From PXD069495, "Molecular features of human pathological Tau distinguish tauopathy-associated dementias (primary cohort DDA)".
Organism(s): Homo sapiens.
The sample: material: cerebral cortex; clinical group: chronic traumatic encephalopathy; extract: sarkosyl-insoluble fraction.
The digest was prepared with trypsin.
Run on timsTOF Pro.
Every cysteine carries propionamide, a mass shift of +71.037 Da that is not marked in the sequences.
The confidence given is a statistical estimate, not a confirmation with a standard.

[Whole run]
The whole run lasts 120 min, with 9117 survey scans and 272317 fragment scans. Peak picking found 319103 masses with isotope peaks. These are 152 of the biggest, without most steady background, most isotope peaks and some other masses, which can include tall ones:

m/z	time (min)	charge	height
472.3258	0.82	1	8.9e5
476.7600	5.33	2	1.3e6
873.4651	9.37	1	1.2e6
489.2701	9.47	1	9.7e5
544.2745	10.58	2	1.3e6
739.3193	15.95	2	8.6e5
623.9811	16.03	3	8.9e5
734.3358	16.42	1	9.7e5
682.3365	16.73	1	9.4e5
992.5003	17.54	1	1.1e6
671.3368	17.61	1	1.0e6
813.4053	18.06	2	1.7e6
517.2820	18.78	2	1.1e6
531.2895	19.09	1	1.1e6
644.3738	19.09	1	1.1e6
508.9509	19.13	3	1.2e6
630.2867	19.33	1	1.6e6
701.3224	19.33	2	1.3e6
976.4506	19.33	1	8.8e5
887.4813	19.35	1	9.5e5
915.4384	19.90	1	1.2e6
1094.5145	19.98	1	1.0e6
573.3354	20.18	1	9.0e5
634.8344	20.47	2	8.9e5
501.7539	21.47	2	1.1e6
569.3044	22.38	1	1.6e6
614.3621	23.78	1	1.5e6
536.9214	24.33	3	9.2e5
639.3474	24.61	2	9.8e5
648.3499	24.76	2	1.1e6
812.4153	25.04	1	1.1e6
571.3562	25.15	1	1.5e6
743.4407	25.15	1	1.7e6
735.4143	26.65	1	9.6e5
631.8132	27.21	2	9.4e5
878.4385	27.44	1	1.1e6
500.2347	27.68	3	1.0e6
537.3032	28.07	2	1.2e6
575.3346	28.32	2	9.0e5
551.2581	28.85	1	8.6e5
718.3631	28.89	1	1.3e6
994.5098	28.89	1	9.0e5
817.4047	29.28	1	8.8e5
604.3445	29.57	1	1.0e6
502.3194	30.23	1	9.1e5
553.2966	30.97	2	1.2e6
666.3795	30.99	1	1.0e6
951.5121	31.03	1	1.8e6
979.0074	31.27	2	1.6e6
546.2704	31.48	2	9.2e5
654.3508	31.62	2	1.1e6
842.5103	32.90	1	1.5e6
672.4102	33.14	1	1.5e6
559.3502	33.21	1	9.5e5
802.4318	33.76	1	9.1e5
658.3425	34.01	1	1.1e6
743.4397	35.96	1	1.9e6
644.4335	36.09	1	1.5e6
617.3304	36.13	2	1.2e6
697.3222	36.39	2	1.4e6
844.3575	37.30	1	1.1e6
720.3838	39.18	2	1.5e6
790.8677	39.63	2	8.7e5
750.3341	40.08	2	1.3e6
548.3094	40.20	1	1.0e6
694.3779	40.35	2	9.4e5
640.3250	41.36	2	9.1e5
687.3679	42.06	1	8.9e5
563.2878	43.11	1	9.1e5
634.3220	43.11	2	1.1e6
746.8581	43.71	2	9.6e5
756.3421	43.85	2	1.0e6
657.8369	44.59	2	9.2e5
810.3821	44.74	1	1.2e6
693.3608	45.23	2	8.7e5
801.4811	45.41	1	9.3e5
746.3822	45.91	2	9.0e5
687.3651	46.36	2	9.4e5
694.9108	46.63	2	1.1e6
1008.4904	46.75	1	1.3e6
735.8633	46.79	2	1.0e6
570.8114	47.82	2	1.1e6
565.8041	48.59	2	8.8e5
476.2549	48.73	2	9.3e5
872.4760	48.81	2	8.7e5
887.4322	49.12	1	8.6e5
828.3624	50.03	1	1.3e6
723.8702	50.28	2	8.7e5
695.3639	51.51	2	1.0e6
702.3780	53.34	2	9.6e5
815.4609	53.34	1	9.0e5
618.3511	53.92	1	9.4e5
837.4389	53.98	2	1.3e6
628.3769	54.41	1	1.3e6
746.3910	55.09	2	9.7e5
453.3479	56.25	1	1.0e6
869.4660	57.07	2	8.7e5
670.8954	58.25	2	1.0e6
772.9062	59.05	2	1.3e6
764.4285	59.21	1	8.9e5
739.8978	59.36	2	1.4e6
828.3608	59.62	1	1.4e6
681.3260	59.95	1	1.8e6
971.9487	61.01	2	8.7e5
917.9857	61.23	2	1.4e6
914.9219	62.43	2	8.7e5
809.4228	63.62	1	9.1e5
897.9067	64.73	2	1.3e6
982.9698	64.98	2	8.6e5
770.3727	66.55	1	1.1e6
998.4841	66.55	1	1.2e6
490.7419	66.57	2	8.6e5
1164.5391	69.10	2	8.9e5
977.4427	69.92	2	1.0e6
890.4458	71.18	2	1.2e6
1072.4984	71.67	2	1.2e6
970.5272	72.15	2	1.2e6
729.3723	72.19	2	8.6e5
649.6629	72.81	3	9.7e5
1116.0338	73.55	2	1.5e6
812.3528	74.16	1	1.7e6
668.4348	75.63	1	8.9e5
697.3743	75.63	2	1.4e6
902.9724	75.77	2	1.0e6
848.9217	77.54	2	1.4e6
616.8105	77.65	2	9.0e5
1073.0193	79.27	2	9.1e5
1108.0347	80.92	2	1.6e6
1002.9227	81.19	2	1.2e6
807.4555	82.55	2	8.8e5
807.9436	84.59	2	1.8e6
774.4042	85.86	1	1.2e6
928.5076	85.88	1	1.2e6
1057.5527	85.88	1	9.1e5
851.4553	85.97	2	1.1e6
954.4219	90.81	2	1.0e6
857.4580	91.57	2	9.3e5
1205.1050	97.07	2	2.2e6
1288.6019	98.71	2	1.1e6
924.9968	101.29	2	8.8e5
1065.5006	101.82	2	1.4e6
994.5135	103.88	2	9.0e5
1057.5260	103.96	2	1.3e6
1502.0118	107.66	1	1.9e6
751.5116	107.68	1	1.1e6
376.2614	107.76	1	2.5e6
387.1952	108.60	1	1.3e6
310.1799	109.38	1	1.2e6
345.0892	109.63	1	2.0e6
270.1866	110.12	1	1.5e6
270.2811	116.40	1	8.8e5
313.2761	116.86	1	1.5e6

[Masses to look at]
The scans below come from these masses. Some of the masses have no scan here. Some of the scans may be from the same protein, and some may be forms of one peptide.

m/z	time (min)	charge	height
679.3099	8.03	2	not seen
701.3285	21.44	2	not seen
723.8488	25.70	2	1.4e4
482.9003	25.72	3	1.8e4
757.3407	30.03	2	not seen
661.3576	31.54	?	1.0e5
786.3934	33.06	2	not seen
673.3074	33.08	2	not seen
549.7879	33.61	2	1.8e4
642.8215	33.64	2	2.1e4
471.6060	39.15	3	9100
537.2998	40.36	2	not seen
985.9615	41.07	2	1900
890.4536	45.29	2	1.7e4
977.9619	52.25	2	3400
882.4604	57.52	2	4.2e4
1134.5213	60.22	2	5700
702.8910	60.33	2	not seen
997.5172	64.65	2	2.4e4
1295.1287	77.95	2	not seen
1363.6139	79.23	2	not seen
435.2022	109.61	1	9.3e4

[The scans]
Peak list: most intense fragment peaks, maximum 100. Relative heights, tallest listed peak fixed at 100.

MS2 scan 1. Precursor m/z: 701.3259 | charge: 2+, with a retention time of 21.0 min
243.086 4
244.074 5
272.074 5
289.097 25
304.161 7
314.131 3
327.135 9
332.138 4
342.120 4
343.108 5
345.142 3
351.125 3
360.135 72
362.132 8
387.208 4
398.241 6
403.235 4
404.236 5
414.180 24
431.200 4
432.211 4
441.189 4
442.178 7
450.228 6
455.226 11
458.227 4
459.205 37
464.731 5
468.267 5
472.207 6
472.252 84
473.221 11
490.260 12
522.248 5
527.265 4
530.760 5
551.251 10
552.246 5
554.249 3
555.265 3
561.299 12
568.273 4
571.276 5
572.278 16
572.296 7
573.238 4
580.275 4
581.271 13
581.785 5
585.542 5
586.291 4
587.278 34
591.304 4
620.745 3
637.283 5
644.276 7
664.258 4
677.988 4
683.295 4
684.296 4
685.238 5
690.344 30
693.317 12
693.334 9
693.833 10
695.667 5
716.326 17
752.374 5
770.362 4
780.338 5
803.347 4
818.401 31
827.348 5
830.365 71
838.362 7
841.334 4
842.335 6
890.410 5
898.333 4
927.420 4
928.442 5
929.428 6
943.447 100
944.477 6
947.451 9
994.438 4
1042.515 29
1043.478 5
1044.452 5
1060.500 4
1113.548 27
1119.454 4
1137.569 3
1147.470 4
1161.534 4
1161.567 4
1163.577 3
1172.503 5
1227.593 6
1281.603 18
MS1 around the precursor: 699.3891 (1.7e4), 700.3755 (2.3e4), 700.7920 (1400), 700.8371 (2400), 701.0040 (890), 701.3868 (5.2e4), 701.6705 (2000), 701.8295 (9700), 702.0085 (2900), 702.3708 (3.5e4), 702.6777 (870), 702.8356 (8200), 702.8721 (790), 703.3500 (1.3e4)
Suggested sequence: CNAVINEDPNNK
How sure: confident
Not ruled out: nothing close
Source protein: Kinesin-like protein KIF1A (KIF1A, Q12756)
Ion assignments: 472.252 = y4; 587.278 = y5; 716.326 = y6; 830.365 = y7; 943.447 = y8; 1042.515 = y9; 1113.548 = y10; 1227.593 = y11; 289.097 = b2; 360.135 = b3; 459.205 = b4; 572.278 = b5; 455.226 = y4-NH3; 272.074 = b2-NH3; 342.120 = b3-H2O; 343.108 = b3-NH3; 441.189 = b4-H2O; 442.178 = b4-NH3; 555.265 = b5-NH3; 332.138 = a3; 398.241 = int NAVI; 472.207 = int INED

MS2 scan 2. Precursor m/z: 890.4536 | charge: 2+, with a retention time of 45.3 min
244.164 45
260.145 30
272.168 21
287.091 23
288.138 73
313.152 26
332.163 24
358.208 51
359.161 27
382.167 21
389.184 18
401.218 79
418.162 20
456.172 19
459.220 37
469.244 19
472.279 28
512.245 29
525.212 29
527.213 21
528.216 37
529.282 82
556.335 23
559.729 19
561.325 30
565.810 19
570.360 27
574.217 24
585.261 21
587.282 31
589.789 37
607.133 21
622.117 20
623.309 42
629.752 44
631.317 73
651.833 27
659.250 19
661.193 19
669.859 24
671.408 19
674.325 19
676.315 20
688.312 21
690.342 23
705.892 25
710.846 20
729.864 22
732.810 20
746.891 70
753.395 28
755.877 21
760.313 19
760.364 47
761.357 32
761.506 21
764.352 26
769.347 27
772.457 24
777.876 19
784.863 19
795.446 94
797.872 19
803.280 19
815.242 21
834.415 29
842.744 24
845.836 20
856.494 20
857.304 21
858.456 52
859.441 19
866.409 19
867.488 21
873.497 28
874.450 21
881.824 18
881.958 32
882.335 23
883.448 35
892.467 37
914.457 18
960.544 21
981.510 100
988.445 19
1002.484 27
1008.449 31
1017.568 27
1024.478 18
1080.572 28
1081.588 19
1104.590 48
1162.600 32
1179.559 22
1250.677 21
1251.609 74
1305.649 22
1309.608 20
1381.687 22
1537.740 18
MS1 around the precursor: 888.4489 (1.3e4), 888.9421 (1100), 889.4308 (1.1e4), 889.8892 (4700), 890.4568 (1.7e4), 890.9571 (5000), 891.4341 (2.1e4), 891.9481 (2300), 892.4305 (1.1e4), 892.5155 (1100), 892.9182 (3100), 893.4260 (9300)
Suggested sequence: CIIQM[Oxidation]SGSTTTIVNPK
How sure: confident
Not ruled out: nothing close
Source protein: Kinesin-like protein KIF1A (KIF1A, Q12756)
Ion assignments: 244.164 = y2; 358.208 = y3; 570.360 = y5; 671.408 = y6; 772.457 = y7; 873.497 = y8; 960.544 = y9; 1017.568 = y10; 1104.590 = y11; 1251.609 = y12; 690.342 = y13++; 746.891 = y14++; 288.138 = b2; 401.218 = b3; 529.282 = b4; 676.315 = b5; 1008.449 = b9; 856.494 = y8-NH3; 512.245 = b4-NH3; 260.145 = a2; 858.456 = parent-CH4SO++; 389.184 = int IQM[Oxidation]

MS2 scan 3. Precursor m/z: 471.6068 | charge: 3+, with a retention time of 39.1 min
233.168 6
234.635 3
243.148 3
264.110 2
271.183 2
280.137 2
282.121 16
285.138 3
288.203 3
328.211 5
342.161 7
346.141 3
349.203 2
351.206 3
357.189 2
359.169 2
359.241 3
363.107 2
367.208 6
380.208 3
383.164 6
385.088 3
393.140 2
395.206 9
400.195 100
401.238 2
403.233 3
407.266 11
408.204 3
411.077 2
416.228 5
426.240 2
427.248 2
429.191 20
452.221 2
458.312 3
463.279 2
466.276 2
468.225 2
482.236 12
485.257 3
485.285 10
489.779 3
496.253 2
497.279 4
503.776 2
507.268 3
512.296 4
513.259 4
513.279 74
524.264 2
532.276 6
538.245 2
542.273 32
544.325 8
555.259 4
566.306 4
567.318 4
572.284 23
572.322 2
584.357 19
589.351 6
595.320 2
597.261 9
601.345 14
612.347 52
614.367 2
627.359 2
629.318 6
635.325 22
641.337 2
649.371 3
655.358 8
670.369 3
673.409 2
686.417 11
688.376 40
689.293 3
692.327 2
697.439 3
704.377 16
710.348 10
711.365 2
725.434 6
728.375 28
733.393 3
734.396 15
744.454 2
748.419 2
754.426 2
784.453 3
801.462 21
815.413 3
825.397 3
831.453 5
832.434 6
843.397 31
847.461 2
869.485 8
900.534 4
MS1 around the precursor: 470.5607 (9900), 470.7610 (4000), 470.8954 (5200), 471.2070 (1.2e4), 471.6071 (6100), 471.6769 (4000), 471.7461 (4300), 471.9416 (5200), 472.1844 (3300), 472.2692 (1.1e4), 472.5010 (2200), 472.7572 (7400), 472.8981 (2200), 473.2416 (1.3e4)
Suggested sequence: RQDIVLSGHFIK
How sure: confident
Not ruled out: nothing close
Source protein: Kinesin-like protein KIF1A (KIF1A, Q12756)
Ion assignments: 407.266 = y3; 544.325 = y4; 601.345 = y5; 688.376 = y6; 801.462 = y7; 401.238 = y7++; 900.534 = y8; 400.195 = b3; 513.279 = b4; 612.347 = b5; 725.434 = b6; 869.485 = b8; 503.776 = b9++; 670.369 = y6-H2O; 383.164 = b3-NH3; 496.253 = b4-NH3; 595.320 = b5-NH3; 426.240 = b8-H2O++; 485.285 = a4; 584.357 = a5; 697.439 = a6; 264.110 = int SGH-H2O; 282.121 = int SGH; 285.138 = int HF; 395.206 = int LSGH; 429.191 = int SGHF

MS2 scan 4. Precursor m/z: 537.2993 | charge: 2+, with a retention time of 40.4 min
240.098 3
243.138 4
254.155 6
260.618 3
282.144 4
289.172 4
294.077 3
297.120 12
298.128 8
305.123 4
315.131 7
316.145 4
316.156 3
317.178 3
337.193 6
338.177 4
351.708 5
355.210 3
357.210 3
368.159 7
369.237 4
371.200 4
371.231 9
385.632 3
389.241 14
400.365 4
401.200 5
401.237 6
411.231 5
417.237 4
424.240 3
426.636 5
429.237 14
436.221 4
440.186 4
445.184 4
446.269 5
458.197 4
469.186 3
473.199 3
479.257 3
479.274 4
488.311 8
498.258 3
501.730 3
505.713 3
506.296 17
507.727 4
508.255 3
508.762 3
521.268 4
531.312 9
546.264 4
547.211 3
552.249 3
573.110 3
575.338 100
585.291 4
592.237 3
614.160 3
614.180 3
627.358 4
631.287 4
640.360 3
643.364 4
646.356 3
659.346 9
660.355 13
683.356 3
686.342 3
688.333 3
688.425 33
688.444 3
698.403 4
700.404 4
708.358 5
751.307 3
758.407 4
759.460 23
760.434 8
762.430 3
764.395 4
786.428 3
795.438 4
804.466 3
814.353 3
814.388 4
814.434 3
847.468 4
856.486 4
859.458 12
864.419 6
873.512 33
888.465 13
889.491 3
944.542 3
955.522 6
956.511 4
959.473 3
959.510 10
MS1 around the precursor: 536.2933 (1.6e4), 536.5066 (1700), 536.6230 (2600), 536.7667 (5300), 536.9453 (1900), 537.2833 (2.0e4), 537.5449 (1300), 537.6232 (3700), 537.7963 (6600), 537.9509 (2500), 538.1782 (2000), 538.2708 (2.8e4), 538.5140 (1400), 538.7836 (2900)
Suggested sequence: EANAISVELK
How sure: confident
Not ruled out: nothing close
Source protein: Kinesin-like protein KIF1A (KIF1A, Q12756) (or a close relative)
Ion assignments: 389.241 = y3; 488.311 = y4; 575.338 = y5; 688.425 = y6; 759.460 = y7; 873.512 = y8; 944.542 = y9; 315.131 = b3; 814.388 = b8; 371.231 = y3-H2O; 856.486 = y8-NH3; 297.120 = b3-H2O; 368.159 = b4-H2O; 429.237 = int ISVE
Looks chimeric with: LAEVEAALEK, charge 2, m/z 536.80; its peaks: 531.312 = y5; 660.355 = y6; 888.465 = y8; 959.510 = y9

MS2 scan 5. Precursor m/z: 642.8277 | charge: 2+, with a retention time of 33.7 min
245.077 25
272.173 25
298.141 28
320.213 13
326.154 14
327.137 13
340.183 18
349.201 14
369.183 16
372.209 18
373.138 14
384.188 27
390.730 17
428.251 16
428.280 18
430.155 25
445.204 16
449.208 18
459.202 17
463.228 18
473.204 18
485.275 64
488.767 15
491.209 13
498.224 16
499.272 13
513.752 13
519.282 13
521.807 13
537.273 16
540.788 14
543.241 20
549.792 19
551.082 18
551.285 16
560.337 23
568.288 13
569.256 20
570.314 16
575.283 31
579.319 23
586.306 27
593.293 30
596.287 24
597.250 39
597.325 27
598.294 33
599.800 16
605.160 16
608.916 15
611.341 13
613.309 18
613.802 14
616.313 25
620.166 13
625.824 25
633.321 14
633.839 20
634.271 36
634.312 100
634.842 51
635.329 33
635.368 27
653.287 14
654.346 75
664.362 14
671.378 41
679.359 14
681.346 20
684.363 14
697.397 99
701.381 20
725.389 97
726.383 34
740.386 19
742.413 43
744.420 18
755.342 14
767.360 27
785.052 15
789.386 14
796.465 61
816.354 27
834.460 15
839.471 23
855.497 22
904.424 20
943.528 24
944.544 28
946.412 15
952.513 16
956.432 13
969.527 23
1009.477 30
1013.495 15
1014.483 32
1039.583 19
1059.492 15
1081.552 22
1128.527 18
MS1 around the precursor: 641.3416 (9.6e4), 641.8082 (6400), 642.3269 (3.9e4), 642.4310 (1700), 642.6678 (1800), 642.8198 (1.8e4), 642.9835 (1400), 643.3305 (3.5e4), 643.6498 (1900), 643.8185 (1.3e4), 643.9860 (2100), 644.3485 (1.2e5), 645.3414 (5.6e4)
Suggested sequence: GEENLAGWRPR
How sure: confident
Not ruled out: nothing close
Source protein: Kinesin-like protein KIF1A (KIF1A, Q12756) (or a close relative)
Ion assignments: 272.173 = y2; 428.280 = y3; 671.378 = y5; 742.413 = y6; 855.497 = y7; 428.251 = y7++; 969.527 = y8; 485.275 = y8++; 549.792 = y9++; 430.155 = b4; 543.241 = b5; 1013.495 = b9; 597.325 = y4-NH3; 654.346 = y5-NH3; 725.389 = y6-NH3; 952.513 = y8-NH3; 1081.552 = y9-NH3; 540.788 = y9-H2O++; 597.250 = b6-NH3; 653.287 = b7-H2O; 634.312 = parent-NH3++; 373.138 = int EEN

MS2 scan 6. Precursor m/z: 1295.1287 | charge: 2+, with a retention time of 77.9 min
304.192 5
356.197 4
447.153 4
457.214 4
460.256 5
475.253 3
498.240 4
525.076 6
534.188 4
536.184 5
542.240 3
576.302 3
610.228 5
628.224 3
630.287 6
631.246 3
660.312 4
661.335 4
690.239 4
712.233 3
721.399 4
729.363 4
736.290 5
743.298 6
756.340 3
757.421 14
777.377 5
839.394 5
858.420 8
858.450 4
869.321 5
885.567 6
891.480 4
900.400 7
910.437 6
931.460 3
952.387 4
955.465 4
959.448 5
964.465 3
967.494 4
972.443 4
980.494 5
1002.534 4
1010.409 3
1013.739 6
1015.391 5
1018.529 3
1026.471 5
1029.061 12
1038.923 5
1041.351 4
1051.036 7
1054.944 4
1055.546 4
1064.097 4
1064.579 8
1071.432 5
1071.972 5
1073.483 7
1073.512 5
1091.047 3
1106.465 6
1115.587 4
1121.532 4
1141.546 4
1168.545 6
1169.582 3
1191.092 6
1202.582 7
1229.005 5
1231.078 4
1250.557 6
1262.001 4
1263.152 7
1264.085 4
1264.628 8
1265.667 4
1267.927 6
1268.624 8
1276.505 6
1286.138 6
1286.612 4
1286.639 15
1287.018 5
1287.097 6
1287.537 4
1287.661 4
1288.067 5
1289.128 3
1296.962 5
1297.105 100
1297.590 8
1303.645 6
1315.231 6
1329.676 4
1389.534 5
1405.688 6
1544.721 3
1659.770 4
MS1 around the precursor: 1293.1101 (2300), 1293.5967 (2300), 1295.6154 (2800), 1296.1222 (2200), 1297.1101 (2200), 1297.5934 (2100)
Suggested sequence: DPSM[Oxidation]SPLGVATLTPSSTCPSLVEGR
How sure: fairly confident
Not ruled out: nothing close
Source protein: Kinesin-like protein KIF1A (KIF1A, Q12756)
Ion assignments: 460.256 = y4; 757.421 = y7; 931.460 = y8; 1303.645 = y12; 447.153 = b4; 534.188 = b5; 631.246 = b6; 900.400 = b9; 1286.639 = b13; 1268.624 = b13-H2O; 1286.138 = parent-H2O++; 1286.612 = parent-NH3++

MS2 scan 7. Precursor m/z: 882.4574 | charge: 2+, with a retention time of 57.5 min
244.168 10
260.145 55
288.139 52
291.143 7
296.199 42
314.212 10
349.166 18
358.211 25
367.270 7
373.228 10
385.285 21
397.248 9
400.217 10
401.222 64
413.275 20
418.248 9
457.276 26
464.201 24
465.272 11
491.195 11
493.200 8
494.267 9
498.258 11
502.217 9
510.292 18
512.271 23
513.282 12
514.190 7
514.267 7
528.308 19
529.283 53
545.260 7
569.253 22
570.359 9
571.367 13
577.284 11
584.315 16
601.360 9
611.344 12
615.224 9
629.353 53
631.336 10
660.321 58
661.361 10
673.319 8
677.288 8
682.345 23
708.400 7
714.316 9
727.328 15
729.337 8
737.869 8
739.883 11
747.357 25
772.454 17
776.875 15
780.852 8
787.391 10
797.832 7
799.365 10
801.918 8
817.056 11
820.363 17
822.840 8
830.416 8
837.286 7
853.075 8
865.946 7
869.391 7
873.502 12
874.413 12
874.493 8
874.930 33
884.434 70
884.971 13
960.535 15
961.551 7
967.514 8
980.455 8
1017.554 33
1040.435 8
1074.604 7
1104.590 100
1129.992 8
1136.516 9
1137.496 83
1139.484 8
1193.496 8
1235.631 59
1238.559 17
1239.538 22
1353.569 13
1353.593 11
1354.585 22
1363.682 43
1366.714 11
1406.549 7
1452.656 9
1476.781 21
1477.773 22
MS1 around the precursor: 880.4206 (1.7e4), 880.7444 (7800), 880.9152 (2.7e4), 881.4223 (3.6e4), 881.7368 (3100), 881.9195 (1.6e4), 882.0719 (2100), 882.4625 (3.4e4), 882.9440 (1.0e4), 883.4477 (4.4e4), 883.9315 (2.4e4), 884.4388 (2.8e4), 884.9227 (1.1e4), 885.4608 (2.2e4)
Compared with scan 2, the neutral mass is about 15.99 Da lighter. The peaks in common include scan 2's y2, y3, y5, y7, y8, y9, y10 and y11. Moved by the same mass, divided by the ion's charge: that scan's b5 to 660.321, y12 to 1235.631, y13++ to 682.345.
Suggested sequence: CIIQMSGSTTTIVNPK
How sure: confident
Not ruled out: nothing close
Source protein: Kinesin-like protein KIF1A (KIF1A, Q12756)
Ion assignments: 244.168 = y2; 358.211 = y3; 457.276 = y4; 570.359 = y5; 772.454 = y7; 873.502 = y8; 960.535 = y9; 1017.554 = y10; 1104.590 = y11; 1235.631 = y12; 1363.682 = y13; 682.345 = y13++; 1476.781 = y14; 288.139 = b2; 401.222 = b3; 529.283 = b4; 660.321 = b5; 747.357 = b6; 729.337 = b6-H2O; 260.145 = a2; 373.228 = a3; 1477.773 = y14 13C

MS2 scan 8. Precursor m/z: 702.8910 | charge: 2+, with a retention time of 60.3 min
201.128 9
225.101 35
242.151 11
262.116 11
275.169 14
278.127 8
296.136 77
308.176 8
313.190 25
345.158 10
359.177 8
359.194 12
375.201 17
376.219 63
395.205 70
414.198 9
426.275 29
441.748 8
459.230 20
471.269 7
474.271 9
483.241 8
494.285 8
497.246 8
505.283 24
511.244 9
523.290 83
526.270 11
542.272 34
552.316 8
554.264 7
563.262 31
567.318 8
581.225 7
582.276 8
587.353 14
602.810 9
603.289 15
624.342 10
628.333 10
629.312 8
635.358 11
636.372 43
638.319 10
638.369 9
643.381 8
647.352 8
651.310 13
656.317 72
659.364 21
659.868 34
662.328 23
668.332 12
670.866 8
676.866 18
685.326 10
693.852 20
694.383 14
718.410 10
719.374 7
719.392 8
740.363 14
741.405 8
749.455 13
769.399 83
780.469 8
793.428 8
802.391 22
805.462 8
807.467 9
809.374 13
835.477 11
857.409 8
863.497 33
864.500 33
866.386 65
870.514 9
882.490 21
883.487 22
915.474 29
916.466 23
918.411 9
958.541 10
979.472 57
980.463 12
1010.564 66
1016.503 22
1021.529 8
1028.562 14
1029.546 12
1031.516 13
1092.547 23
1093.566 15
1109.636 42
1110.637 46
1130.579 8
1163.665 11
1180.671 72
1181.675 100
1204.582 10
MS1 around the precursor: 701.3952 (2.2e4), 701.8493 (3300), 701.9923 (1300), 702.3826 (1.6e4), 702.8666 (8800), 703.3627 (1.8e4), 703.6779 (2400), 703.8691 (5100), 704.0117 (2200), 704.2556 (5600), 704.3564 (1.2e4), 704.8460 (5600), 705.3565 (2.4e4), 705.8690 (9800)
Suggested sequence: SHAVFNIIFTQK
How sure: confident
Not ruled out: nothing close
Source protein: Kinesin-like protein KIF1A (KIF1A, Q12756)
Ion assignments: 275.169 = y2; 376.219 = y3; 523.290 = y4; 636.372 = y5; 749.455 = y6; 863.497 = y7; 1010.564 = y8; 1109.636 = y9; 1180.671 = y10; 659.364 = y11++; 225.101 = b2; 296.136 = b3; 395.205 = b4; 542.272 = b5; 656.317 = b6; 769.399 = b7; 882.490 = b8; 441.748 = b8++; 1029.546 = b9; 359.194 = y3-NH3; 505.283 = y4-H2O; 1163.665 = y10-NH3; 278.127 = b3-H2O; 741.405 = a7; 694.383 = parent-NH3++; 262.116 = int FN; 375.201 = int FNI; 474.271 = int VFNI; 659.868 = y11++ 13C; 864.500 = y7 13C; 883.487 = b8 13C; 1110.637 = y9 13C; 1181.675 = y10 13C

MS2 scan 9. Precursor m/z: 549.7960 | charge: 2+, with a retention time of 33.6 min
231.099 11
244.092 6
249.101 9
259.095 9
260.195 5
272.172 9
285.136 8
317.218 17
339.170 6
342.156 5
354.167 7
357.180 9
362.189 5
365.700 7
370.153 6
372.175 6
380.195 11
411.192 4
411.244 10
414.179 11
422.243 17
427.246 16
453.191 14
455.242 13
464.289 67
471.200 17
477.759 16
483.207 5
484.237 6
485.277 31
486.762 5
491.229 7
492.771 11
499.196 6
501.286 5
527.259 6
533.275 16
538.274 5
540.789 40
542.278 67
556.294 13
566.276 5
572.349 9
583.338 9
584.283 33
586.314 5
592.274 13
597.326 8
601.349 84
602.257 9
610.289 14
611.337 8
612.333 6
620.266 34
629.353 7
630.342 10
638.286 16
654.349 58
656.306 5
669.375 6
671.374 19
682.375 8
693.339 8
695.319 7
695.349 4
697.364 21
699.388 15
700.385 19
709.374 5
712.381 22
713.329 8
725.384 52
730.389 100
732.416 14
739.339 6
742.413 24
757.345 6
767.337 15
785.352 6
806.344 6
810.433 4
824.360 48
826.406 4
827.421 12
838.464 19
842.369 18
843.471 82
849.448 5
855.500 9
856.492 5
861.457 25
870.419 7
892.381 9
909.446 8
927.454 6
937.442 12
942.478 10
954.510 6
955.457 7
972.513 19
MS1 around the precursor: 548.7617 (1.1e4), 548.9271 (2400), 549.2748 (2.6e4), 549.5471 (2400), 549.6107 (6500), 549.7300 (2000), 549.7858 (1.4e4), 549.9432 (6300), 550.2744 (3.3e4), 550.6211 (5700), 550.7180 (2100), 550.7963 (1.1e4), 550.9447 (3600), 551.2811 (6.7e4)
Compared with scan 5, this peptide measures about 186.06 Da lighter. The peaks in common include that scan's y2, y5, y6, y7 and y8++. Moved by the same mass: scan 5's b4 to 244.092 (b2 here), b5 to 357.180 (b3 here), b9 to 827.421 (b7 here).
Suggested sequence: ENLAGWRPR
How sure: confident
Not ruled out: nothing close
Source protein: Kinesin-like protein KIF1A (KIF1A, Q12756) (or a close relative)
Ion assignments: 272.172 = y2; 671.374 = y5; 742.413 = y6; 855.500 = y7; 485.277 = y8++; 244.092 = b2; 357.180 = b3; 827.421 = b7; 411.244 = y3-NH3; 597.326 = y4-NH3; 654.349 = y5-NH3; 725.384 = y6-NH3; 838.464 = y7-NH3; 339.170 = b3-H2O; 411.192 = b4-NH3; 540.789 = parent-H2O++

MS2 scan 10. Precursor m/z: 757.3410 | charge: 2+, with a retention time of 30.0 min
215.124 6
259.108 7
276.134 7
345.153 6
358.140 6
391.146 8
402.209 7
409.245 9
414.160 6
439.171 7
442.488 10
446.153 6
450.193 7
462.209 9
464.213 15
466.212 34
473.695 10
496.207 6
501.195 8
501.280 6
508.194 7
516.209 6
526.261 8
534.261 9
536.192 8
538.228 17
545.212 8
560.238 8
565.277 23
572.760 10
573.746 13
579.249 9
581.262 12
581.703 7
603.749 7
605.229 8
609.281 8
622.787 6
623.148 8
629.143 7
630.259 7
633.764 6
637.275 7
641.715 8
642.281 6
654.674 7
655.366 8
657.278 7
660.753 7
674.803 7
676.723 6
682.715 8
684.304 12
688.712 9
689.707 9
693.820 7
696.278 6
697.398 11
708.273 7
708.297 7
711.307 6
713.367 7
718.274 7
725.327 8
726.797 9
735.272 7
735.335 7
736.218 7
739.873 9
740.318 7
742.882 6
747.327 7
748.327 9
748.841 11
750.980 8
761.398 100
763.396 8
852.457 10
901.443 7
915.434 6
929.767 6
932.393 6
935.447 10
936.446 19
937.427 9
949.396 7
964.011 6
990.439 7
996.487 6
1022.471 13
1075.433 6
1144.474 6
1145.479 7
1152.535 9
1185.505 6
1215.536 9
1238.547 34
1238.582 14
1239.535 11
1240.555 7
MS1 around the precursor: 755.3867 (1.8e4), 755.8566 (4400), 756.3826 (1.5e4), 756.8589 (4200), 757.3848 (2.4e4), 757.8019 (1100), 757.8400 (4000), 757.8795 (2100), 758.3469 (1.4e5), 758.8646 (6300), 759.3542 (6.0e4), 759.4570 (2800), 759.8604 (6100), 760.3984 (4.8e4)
Suggested sequence: FQSESCPVVGM[Oxidation]SR
How sure: confident
Not ruled out: nothing close
Source protein: Kinesin-like protein KIF1A (KIF1A, Q12756)
Ion assignments: 466.212 = y4; 565.277 = y5; 761.398 = y7; 935.447 = y8; 1022.471 = y9; 1238.547 = y11; 276.134 = b2; 579.249 = b5; 949.396 = b8; 402.209 = y4-CH4SO; 501.280 = y5-CH4SO; 697.398 = y7-CH4SO; 674.803 = y12-H2O++; 259.108 = b2-NH3; 345.153 = b3-H2O; 735.272 = b6-H2O; 932.393 = b8-NH3; 748.327 = parent-H2O++; 748.841 = parent-NH3++

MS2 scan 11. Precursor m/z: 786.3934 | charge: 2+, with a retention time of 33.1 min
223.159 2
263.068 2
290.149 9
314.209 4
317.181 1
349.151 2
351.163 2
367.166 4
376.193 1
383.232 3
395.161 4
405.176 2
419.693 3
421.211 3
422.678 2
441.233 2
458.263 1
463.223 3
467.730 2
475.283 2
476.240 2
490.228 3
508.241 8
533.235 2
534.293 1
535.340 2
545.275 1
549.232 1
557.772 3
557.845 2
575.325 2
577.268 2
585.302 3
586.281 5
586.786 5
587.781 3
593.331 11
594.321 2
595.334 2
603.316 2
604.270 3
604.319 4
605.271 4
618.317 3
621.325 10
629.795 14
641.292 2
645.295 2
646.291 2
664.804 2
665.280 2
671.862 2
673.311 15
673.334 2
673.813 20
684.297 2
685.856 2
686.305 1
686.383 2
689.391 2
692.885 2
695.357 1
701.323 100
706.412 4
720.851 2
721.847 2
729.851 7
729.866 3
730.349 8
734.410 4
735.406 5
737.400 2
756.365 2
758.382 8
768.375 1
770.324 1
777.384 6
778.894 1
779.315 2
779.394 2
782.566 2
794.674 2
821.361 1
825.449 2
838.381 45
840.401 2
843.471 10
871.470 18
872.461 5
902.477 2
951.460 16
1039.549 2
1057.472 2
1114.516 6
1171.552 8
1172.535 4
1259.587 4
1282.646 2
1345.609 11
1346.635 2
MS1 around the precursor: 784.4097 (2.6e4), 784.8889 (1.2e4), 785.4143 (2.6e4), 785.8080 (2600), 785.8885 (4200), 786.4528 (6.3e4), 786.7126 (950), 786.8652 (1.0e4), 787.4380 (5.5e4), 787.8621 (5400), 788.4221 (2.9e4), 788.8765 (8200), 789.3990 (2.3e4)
Suggested sequence: ILSSGYIHPAQDDR
How sure: confident
Not ruled out: nothing close
Source protein: Kinesin-like protein KIF1A (KIF1A, Q12756)
Ion assignments: 290.149 = y2; 405.176 = y3; 533.235 = y4; 604.270 = y5; 701.323 = y6; 838.381 = y7; 419.693 = y7++; 951.460 = y8; 476.240 = y8++; 1114.516 = y9; 557.772 = y9++; 1171.552 = y10; 586.281 = y10++; 629.795 = y11++; 1345.609 = y12; 673.311 = y12++; 729.851 = y13++; 314.209 = b3; 458.263 = b5; 621.325 = b6; 734.410 = b7; 871.470 = b8; 1039.549 = b10; 1282.646 = b12; 684.297 = y6-NH3; 821.361 = y7-NH3; 467.730 = y8-NH3++; 577.268 = y10-H2O++; 664.804 = y12-NH3++; 720.851 = y13-H2O++; 383.232 = b4-H2O; 603.316 = b6-H2O; 593.331 = a6; 706.412 = a7; 843.471 = a8; 777.384 = parent-H2O++; 421.211 = int SGYI; 586.786 = y10++ 13C; 673.813 = y12++ 13C; 730.349 = y13++ 13C

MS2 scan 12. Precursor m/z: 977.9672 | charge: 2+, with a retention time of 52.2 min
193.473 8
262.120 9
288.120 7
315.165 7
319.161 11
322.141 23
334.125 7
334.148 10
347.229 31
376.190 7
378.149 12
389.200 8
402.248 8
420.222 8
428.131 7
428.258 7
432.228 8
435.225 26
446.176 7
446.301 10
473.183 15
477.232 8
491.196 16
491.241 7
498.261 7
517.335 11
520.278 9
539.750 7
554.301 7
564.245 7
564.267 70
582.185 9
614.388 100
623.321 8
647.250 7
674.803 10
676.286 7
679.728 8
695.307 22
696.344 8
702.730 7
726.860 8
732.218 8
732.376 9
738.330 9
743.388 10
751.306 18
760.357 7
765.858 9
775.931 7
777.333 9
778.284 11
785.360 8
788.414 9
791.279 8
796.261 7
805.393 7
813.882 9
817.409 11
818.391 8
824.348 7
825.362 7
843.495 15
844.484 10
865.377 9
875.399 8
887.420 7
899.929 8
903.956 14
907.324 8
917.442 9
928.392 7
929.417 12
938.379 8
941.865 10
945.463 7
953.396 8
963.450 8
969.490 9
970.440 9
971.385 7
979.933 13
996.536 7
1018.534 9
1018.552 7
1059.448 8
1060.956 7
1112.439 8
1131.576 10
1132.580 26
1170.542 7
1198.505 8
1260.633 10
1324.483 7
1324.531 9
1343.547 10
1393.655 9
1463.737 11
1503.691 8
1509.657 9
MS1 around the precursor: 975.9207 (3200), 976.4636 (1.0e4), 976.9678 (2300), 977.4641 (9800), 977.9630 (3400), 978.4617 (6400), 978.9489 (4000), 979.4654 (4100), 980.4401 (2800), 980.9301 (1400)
Suggested sequence: SAYIEMENCTQPAVVTK
How sure: confident
Not ruled out: nothing close
Source protein: Kinesin-like protein KIF1A (KIF1A, Q12756)
Ion assignments: 347.229 = y3; 446.301 = y4; 517.335 = y5; 614.388 = y6; 843.495 = y8; 1131.576 = y10; 1260.633 = y11; 696.344 = y12++; 817.409 = y14++; 322.141 = b3; 435.225 = b4; 564.267 = b5; 695.307 = b6; 824.348 = b7; 1112.439 = b9; 1503.691 = y13-NH3; 1324.531 = b11-NH3; 477.232 = int AYIE

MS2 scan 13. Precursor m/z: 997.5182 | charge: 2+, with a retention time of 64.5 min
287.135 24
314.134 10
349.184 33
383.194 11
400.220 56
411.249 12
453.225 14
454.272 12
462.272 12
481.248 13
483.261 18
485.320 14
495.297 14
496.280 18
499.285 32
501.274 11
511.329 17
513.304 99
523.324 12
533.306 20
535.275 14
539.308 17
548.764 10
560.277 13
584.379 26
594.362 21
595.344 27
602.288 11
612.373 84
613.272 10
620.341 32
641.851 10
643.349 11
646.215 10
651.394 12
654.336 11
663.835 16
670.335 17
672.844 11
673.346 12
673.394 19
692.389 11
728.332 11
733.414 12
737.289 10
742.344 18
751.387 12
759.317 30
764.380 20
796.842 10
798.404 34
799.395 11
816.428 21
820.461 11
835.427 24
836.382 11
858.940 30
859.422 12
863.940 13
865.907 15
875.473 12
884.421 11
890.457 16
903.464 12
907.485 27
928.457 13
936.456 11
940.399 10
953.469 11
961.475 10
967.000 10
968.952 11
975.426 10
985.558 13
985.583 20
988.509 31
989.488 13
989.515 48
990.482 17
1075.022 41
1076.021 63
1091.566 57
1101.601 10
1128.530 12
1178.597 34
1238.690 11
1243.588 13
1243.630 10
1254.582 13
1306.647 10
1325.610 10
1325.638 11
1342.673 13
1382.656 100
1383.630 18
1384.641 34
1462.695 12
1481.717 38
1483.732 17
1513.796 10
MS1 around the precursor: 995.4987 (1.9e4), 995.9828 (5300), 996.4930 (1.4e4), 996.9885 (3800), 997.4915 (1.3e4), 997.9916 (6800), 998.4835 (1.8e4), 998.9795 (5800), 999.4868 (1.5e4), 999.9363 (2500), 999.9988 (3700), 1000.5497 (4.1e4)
Suggested sequence: LTNALVGM[Oxidation]SPSSSLSALSSR
How sure: confident
Not ruled out: nothing close
Source protein: a variant or close relative of Kinesin-like protein KIF1A (KIF1A, Q12756)
Ion assignments: 349.184 = y3; 462.272 = y4; 533.306 = y5; 620.341 = y6; 733.414 = y7; 820.461 = y8; 907.485 = y9; 1091.566 = y11; 1178.597 = y12; 1325.638 = y13; 1382.656 = y14; 1481.717 = y15; 890.457 = y18++; 400.220 = b4; 513.304 = b5; 612.373 = b6; 816.428 = b8; 903.464 = b9; 383.194 = b4-NH3; 495.297 = b5-H2O; 496.280 = b5-NH3; 594.362 = b6-H2O; 595.344 = b6-NH3; 651.394 = b7-H2O; 798.404 = b8-H2O; 799.395 = b8-NH3; 1243.588 = b13-H2O; 584.379 = a6; 875.473 = a9; 988.509 = parent-H2O++; 287.135 = int TNA

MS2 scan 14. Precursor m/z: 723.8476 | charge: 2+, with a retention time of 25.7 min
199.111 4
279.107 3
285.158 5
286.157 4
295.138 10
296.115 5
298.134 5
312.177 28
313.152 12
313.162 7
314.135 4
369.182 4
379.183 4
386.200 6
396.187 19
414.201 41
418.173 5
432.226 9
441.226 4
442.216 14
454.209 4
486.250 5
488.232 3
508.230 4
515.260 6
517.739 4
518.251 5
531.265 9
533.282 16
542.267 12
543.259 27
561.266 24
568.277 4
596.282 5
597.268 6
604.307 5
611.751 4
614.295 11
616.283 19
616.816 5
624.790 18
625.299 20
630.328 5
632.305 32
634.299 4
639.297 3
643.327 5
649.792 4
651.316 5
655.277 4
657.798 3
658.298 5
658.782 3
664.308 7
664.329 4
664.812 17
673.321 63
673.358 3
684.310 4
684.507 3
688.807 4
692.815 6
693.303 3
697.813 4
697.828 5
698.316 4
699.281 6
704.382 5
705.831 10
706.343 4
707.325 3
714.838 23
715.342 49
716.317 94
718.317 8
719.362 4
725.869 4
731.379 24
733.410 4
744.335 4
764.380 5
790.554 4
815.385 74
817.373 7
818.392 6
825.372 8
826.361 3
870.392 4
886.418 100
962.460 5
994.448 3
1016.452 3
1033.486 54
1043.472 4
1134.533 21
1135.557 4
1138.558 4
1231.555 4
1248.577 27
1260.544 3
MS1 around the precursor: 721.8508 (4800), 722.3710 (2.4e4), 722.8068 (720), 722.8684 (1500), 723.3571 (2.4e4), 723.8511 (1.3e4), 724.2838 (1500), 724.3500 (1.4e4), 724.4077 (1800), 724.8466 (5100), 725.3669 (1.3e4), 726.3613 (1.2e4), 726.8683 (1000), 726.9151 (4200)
Suggested sequence: TPNTFAVCTEHR
How sure: confident
Not ruled out: nothing close
Source protein: Kinesin-like protein KIF1A (KIF1A, Q12756)
Ion assignments: 312.177 = y2; 441.226 = y3; 542.267 = y4; 716.317 = y5; 815.385 = y6; 886.418 = y7; 1033.486 = y8; 1134.533 = y9; 1248.577 = y10; 624.790 = y10++; 673.321 = y11++; 199.111 = b2; 313.152 = b3; 414.201 = b4; 561.266 = b5; 632.305 = b6; 731.379 = b7; 698.316 = y5-H2O; 699.281 = y5-NH3; 1016.452 = y8-NH3; 1231.555 = y10-NH3; 616.283 = y10-NH3++; 664.308 = y11-H2O++; 664.812 = y11-NH3++; 295.138 = b3-H2O; 396.187 = b4-H2O; 543.259 = b5-H2O; 614.295 = b6-H2O; 285.158 = a3; 604.307 = a6; 714.838 = parent-H2O++; 715.342 = parent-NH3++; 630.328 = int PNTFAV

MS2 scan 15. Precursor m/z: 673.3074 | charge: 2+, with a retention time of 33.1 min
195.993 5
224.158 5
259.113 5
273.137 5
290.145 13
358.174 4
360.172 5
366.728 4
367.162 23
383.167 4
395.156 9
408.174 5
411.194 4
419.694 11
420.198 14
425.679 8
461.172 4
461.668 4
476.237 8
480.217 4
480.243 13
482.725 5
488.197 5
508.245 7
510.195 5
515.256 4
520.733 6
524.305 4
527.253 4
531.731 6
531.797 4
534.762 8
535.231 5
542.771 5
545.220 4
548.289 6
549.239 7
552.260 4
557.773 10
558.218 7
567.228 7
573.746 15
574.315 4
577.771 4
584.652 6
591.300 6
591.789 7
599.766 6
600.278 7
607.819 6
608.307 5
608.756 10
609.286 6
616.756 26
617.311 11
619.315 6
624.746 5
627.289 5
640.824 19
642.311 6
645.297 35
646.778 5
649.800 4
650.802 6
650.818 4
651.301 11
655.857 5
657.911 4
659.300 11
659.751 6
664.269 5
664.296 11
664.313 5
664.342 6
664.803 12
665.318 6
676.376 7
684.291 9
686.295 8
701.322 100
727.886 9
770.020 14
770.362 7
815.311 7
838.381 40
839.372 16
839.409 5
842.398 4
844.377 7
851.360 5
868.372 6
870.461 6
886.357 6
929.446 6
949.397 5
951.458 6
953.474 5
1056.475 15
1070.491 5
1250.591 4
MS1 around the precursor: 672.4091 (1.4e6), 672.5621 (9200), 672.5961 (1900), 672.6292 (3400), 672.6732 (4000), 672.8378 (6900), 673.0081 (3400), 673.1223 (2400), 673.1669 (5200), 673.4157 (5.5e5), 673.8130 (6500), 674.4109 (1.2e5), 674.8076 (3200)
Relative to scan 11, the neutral mass is about 226.17 Da lighter. The peaks in common include that scan's y2, y6, y7, y7++, y8, y8++ and y9++. Moved by the same mass: that scan's b6 to 395.156 (b4 here), b7 to 508.245 (b5 here), b8 to 645.297 (b6 here), b12 to 1056.475 (b10 here).
Suggested sequence: SSGYIHPAQDDR
How sure: leaning
Not ruled out: nothing close
Source protein: Kinesin-like protein KIF1A (KIF1A, Q12756), if the peptide is right
Ion assignments: 290.145 = y2; 701.322 = y6; 838.381 = y7; 419.694 = y7++; 951.458 = y8; 476.237 = y8++; 557.773 = y9++; 395.156 = b4; 508.245 = b5; 645.297 = b6; 1056.475 = b10; 684.291 = y6-NH3; 577.771 = y10-NH3++; 627.289 = b6-H2O; 367.162 = a4; 480.243 = a5; 664.803 = parent-NH3++

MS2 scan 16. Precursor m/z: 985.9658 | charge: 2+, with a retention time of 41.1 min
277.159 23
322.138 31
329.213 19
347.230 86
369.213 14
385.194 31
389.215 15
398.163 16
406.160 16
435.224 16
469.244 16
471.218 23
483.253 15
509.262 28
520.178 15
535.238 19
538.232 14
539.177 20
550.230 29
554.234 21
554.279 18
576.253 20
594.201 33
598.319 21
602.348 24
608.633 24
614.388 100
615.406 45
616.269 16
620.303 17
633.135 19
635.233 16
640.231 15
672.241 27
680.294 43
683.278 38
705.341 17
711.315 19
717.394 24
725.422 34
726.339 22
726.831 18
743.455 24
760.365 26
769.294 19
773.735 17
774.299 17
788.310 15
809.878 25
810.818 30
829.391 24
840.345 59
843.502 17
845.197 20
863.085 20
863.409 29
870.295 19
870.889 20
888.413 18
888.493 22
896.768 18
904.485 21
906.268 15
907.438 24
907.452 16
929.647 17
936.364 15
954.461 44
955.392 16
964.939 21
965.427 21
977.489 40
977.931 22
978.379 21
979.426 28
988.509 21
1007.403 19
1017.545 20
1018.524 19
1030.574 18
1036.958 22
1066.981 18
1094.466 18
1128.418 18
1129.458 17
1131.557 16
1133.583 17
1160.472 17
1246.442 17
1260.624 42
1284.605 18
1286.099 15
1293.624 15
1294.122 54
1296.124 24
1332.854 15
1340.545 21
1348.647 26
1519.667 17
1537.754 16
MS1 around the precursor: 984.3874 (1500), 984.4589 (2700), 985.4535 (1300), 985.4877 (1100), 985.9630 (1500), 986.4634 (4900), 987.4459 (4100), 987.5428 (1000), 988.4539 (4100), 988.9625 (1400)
Compared with scan 12, this peptide measures about 16.00 Da heavier. The peaks in common include scan 12's b3, b4, y3, y6, y8 and y11. Moved by the same mass: scan 12's b6 to 711.315, b7 to 840.345, b9 to 1128.418.
Suggested sequence: SAYIEM[Oxidation]ENCTQPAVVTK
How sure: confident
Not ruled out: nothing close
Source protein: Kinesin-like protein KIF1A (KIF1A, Q12756)
Ion assignments: 347.230 = y3; 614.388 = y6; 843.502 = y8; 1017.545 = y9; 1260.624 = y11; 322.138 = b3; 435.224 = b4; 711.315 = b6; 840.345 = b7; 1128.418 = b9; 329.213 = y3-H2O; 725.422 = y7-NH3; 1519.667 = y13-NH3; 936.364 = b8-H2O

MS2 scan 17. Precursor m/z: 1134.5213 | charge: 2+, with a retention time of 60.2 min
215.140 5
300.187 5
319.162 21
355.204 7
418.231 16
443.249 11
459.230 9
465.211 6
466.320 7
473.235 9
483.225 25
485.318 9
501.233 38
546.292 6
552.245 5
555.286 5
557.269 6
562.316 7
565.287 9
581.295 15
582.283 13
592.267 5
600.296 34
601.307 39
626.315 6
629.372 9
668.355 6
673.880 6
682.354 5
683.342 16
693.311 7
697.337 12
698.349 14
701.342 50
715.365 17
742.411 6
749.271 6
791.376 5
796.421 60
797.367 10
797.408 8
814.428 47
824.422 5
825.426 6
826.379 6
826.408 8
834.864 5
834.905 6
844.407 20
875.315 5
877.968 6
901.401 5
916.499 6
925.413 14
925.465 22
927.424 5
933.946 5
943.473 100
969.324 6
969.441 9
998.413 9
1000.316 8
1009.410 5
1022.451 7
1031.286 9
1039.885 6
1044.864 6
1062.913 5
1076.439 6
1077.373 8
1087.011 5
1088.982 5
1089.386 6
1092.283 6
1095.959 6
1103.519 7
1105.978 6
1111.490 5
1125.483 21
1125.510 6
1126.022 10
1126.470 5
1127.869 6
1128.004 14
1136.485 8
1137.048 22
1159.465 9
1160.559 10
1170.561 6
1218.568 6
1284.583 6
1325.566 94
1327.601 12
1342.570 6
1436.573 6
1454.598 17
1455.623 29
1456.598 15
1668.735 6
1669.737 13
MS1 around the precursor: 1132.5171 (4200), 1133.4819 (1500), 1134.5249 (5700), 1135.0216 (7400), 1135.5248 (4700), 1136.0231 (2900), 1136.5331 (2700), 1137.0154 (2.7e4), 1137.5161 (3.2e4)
Suggested sequence: no peptide assigned

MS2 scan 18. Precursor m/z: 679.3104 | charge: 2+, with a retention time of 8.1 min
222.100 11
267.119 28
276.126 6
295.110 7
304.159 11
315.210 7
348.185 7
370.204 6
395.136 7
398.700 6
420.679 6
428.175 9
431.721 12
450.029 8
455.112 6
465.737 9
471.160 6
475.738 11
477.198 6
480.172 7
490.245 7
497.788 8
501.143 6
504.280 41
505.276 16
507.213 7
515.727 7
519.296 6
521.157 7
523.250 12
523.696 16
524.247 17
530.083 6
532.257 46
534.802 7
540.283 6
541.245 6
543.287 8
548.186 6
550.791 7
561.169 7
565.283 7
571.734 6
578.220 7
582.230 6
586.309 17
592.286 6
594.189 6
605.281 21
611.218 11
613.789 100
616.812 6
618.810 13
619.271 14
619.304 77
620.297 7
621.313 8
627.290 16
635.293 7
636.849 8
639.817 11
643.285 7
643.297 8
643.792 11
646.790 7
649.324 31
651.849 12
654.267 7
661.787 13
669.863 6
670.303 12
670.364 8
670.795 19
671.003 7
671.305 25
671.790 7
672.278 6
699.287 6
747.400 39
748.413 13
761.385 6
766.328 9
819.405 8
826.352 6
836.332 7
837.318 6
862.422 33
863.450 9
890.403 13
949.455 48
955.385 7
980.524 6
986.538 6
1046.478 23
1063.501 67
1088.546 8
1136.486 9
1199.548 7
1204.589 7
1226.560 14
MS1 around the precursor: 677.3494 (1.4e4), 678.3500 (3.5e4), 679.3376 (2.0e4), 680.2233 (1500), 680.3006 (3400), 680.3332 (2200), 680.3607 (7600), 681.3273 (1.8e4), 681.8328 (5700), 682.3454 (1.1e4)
Suggested sequence: MYNSDKDTVER
How sure: confident
Not ruled out: nothing close
Source protein: Kinesin-like protein KIF1A (KIF1A, Q12756)
Ion assignments: 304.159 = y2; 504.280 = y4; 619.304 = y5; 747.400 = y6; 862.422 = y7; 431.721 = y7++; 949.455 = y8; 1063.501 = y9; 532.257 = y9++; 1226.560 = y10; 613.789 = y10++; 295.110 = b2; 611.218 = b5; 955.385 = b8; 1046.478 = y9-NH3; 523.250 = y9-H2O++; 605.281 = y10-NH3++; 594.189 = b5-NH3; 836.332 = b7-H2O; 837.318 = b7-NH3; 267.119 = a2; 670.303 = parent-H2O++; 670.795 = parent-NH3++; 480.172 = int YNSD

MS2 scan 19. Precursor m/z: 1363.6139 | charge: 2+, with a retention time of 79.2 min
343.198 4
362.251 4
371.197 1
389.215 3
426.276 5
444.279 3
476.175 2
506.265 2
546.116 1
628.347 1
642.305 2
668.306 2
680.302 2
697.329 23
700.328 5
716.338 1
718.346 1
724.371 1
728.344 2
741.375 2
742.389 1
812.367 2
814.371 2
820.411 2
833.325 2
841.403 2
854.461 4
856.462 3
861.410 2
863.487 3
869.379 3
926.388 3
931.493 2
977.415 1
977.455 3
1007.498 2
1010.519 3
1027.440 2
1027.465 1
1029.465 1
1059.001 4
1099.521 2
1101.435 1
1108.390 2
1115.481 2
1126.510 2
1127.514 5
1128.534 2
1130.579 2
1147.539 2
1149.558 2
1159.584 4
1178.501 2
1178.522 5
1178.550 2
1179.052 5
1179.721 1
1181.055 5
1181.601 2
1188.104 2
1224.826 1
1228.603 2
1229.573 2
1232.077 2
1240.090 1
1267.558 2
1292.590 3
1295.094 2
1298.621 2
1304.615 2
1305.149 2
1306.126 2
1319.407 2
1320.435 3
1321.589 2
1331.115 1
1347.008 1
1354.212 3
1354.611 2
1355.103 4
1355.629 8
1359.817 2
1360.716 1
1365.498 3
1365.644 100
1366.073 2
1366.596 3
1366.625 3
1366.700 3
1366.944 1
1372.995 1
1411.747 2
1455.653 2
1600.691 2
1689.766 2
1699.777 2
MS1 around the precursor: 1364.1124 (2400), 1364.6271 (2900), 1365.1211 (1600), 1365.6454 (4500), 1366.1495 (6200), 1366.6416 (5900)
Suggested sequence: AAEVPSSVIEDCDNVVTGGDPFYDR
How sure: fairly confident
Not ruled out: nothing close
Source protein: Kinesin-like protein KIF1A (KIF1A, Q12756)
Ion assignments: 697.329 = y5; 812.367 = y6; 869.379 = y7; 926.388 = y8; 1027.440 = y9; 1126.510 = y10; 1178.522 = y21++; 1292.590 = y23++; 371.197 = b4; 642.305 = b7; 741.375 = b8; 854.461 = b9; 1600.691 = b15; 1699.777 = b16; 680.302 = y5-NH3; 343.198 = a4; 1354.611 = parent-H2O++; 1355.103 = parent-NH3++

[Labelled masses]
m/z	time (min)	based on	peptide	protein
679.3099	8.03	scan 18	MYNSDKDTVER	KIF1A
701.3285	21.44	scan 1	CNAVINEDPNNK	KIF1A
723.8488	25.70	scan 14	TPNTFAVCTEHR	KIF1A
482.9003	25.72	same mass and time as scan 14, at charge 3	TPNTFAVCTEHR	KIF1A
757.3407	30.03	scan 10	FQSESCPVVGM[Oxidation]SR	KIF1A
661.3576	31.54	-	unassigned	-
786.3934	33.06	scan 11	ILSSGYIHPAQDDR	KIF1A
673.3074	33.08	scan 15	SSGYIHPAQDDR (uncertain)	KIF1A, if the peptide is right
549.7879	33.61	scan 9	ENLAGWRPR	KIF1A (or a close relative)
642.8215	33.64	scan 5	GEENLAGWRPR	KIF1A (or a close relative)
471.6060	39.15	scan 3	RQDIVLSGHFIK	KIF1A
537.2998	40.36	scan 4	EANAISVELK	KIF1A (or a close relative)
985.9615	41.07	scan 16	SAYIEM[Oxidation]ENCTQPAVVTK	KIF1A
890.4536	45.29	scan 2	CIIQM[Oxidation]SGSTTTIVNPK	KIF1A
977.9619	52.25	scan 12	SAYIEMENCTQPAVVTK	KIF1A
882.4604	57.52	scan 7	CIIQMSGSTTTIVNPK	KIF1A
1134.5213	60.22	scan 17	unassigned	-
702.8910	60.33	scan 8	SHAVFNIIFTQK	KIF1A
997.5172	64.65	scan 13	LTNALVGM[Oxidation]SPSSSLSALSSR	a variant or close relative of KIF1A
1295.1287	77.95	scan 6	DPSM[Oxidation]SPLGVATLTPSSTCPSLVEGR	KIF1A
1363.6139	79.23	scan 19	AAEVPSSVIEDCDNVVTGGDPFYDR	KIF1A
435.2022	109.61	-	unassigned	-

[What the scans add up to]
- Scans 1, 2, 3, 4, 5, 6, 7, 8, 9, 10, 11, 12, 13, 14, 16, 18 and 19: 15 peptides of Kinesin-like protein KIF1A (KIF1A, Q12756) or of its close relatives. Scan 15 may belong here too.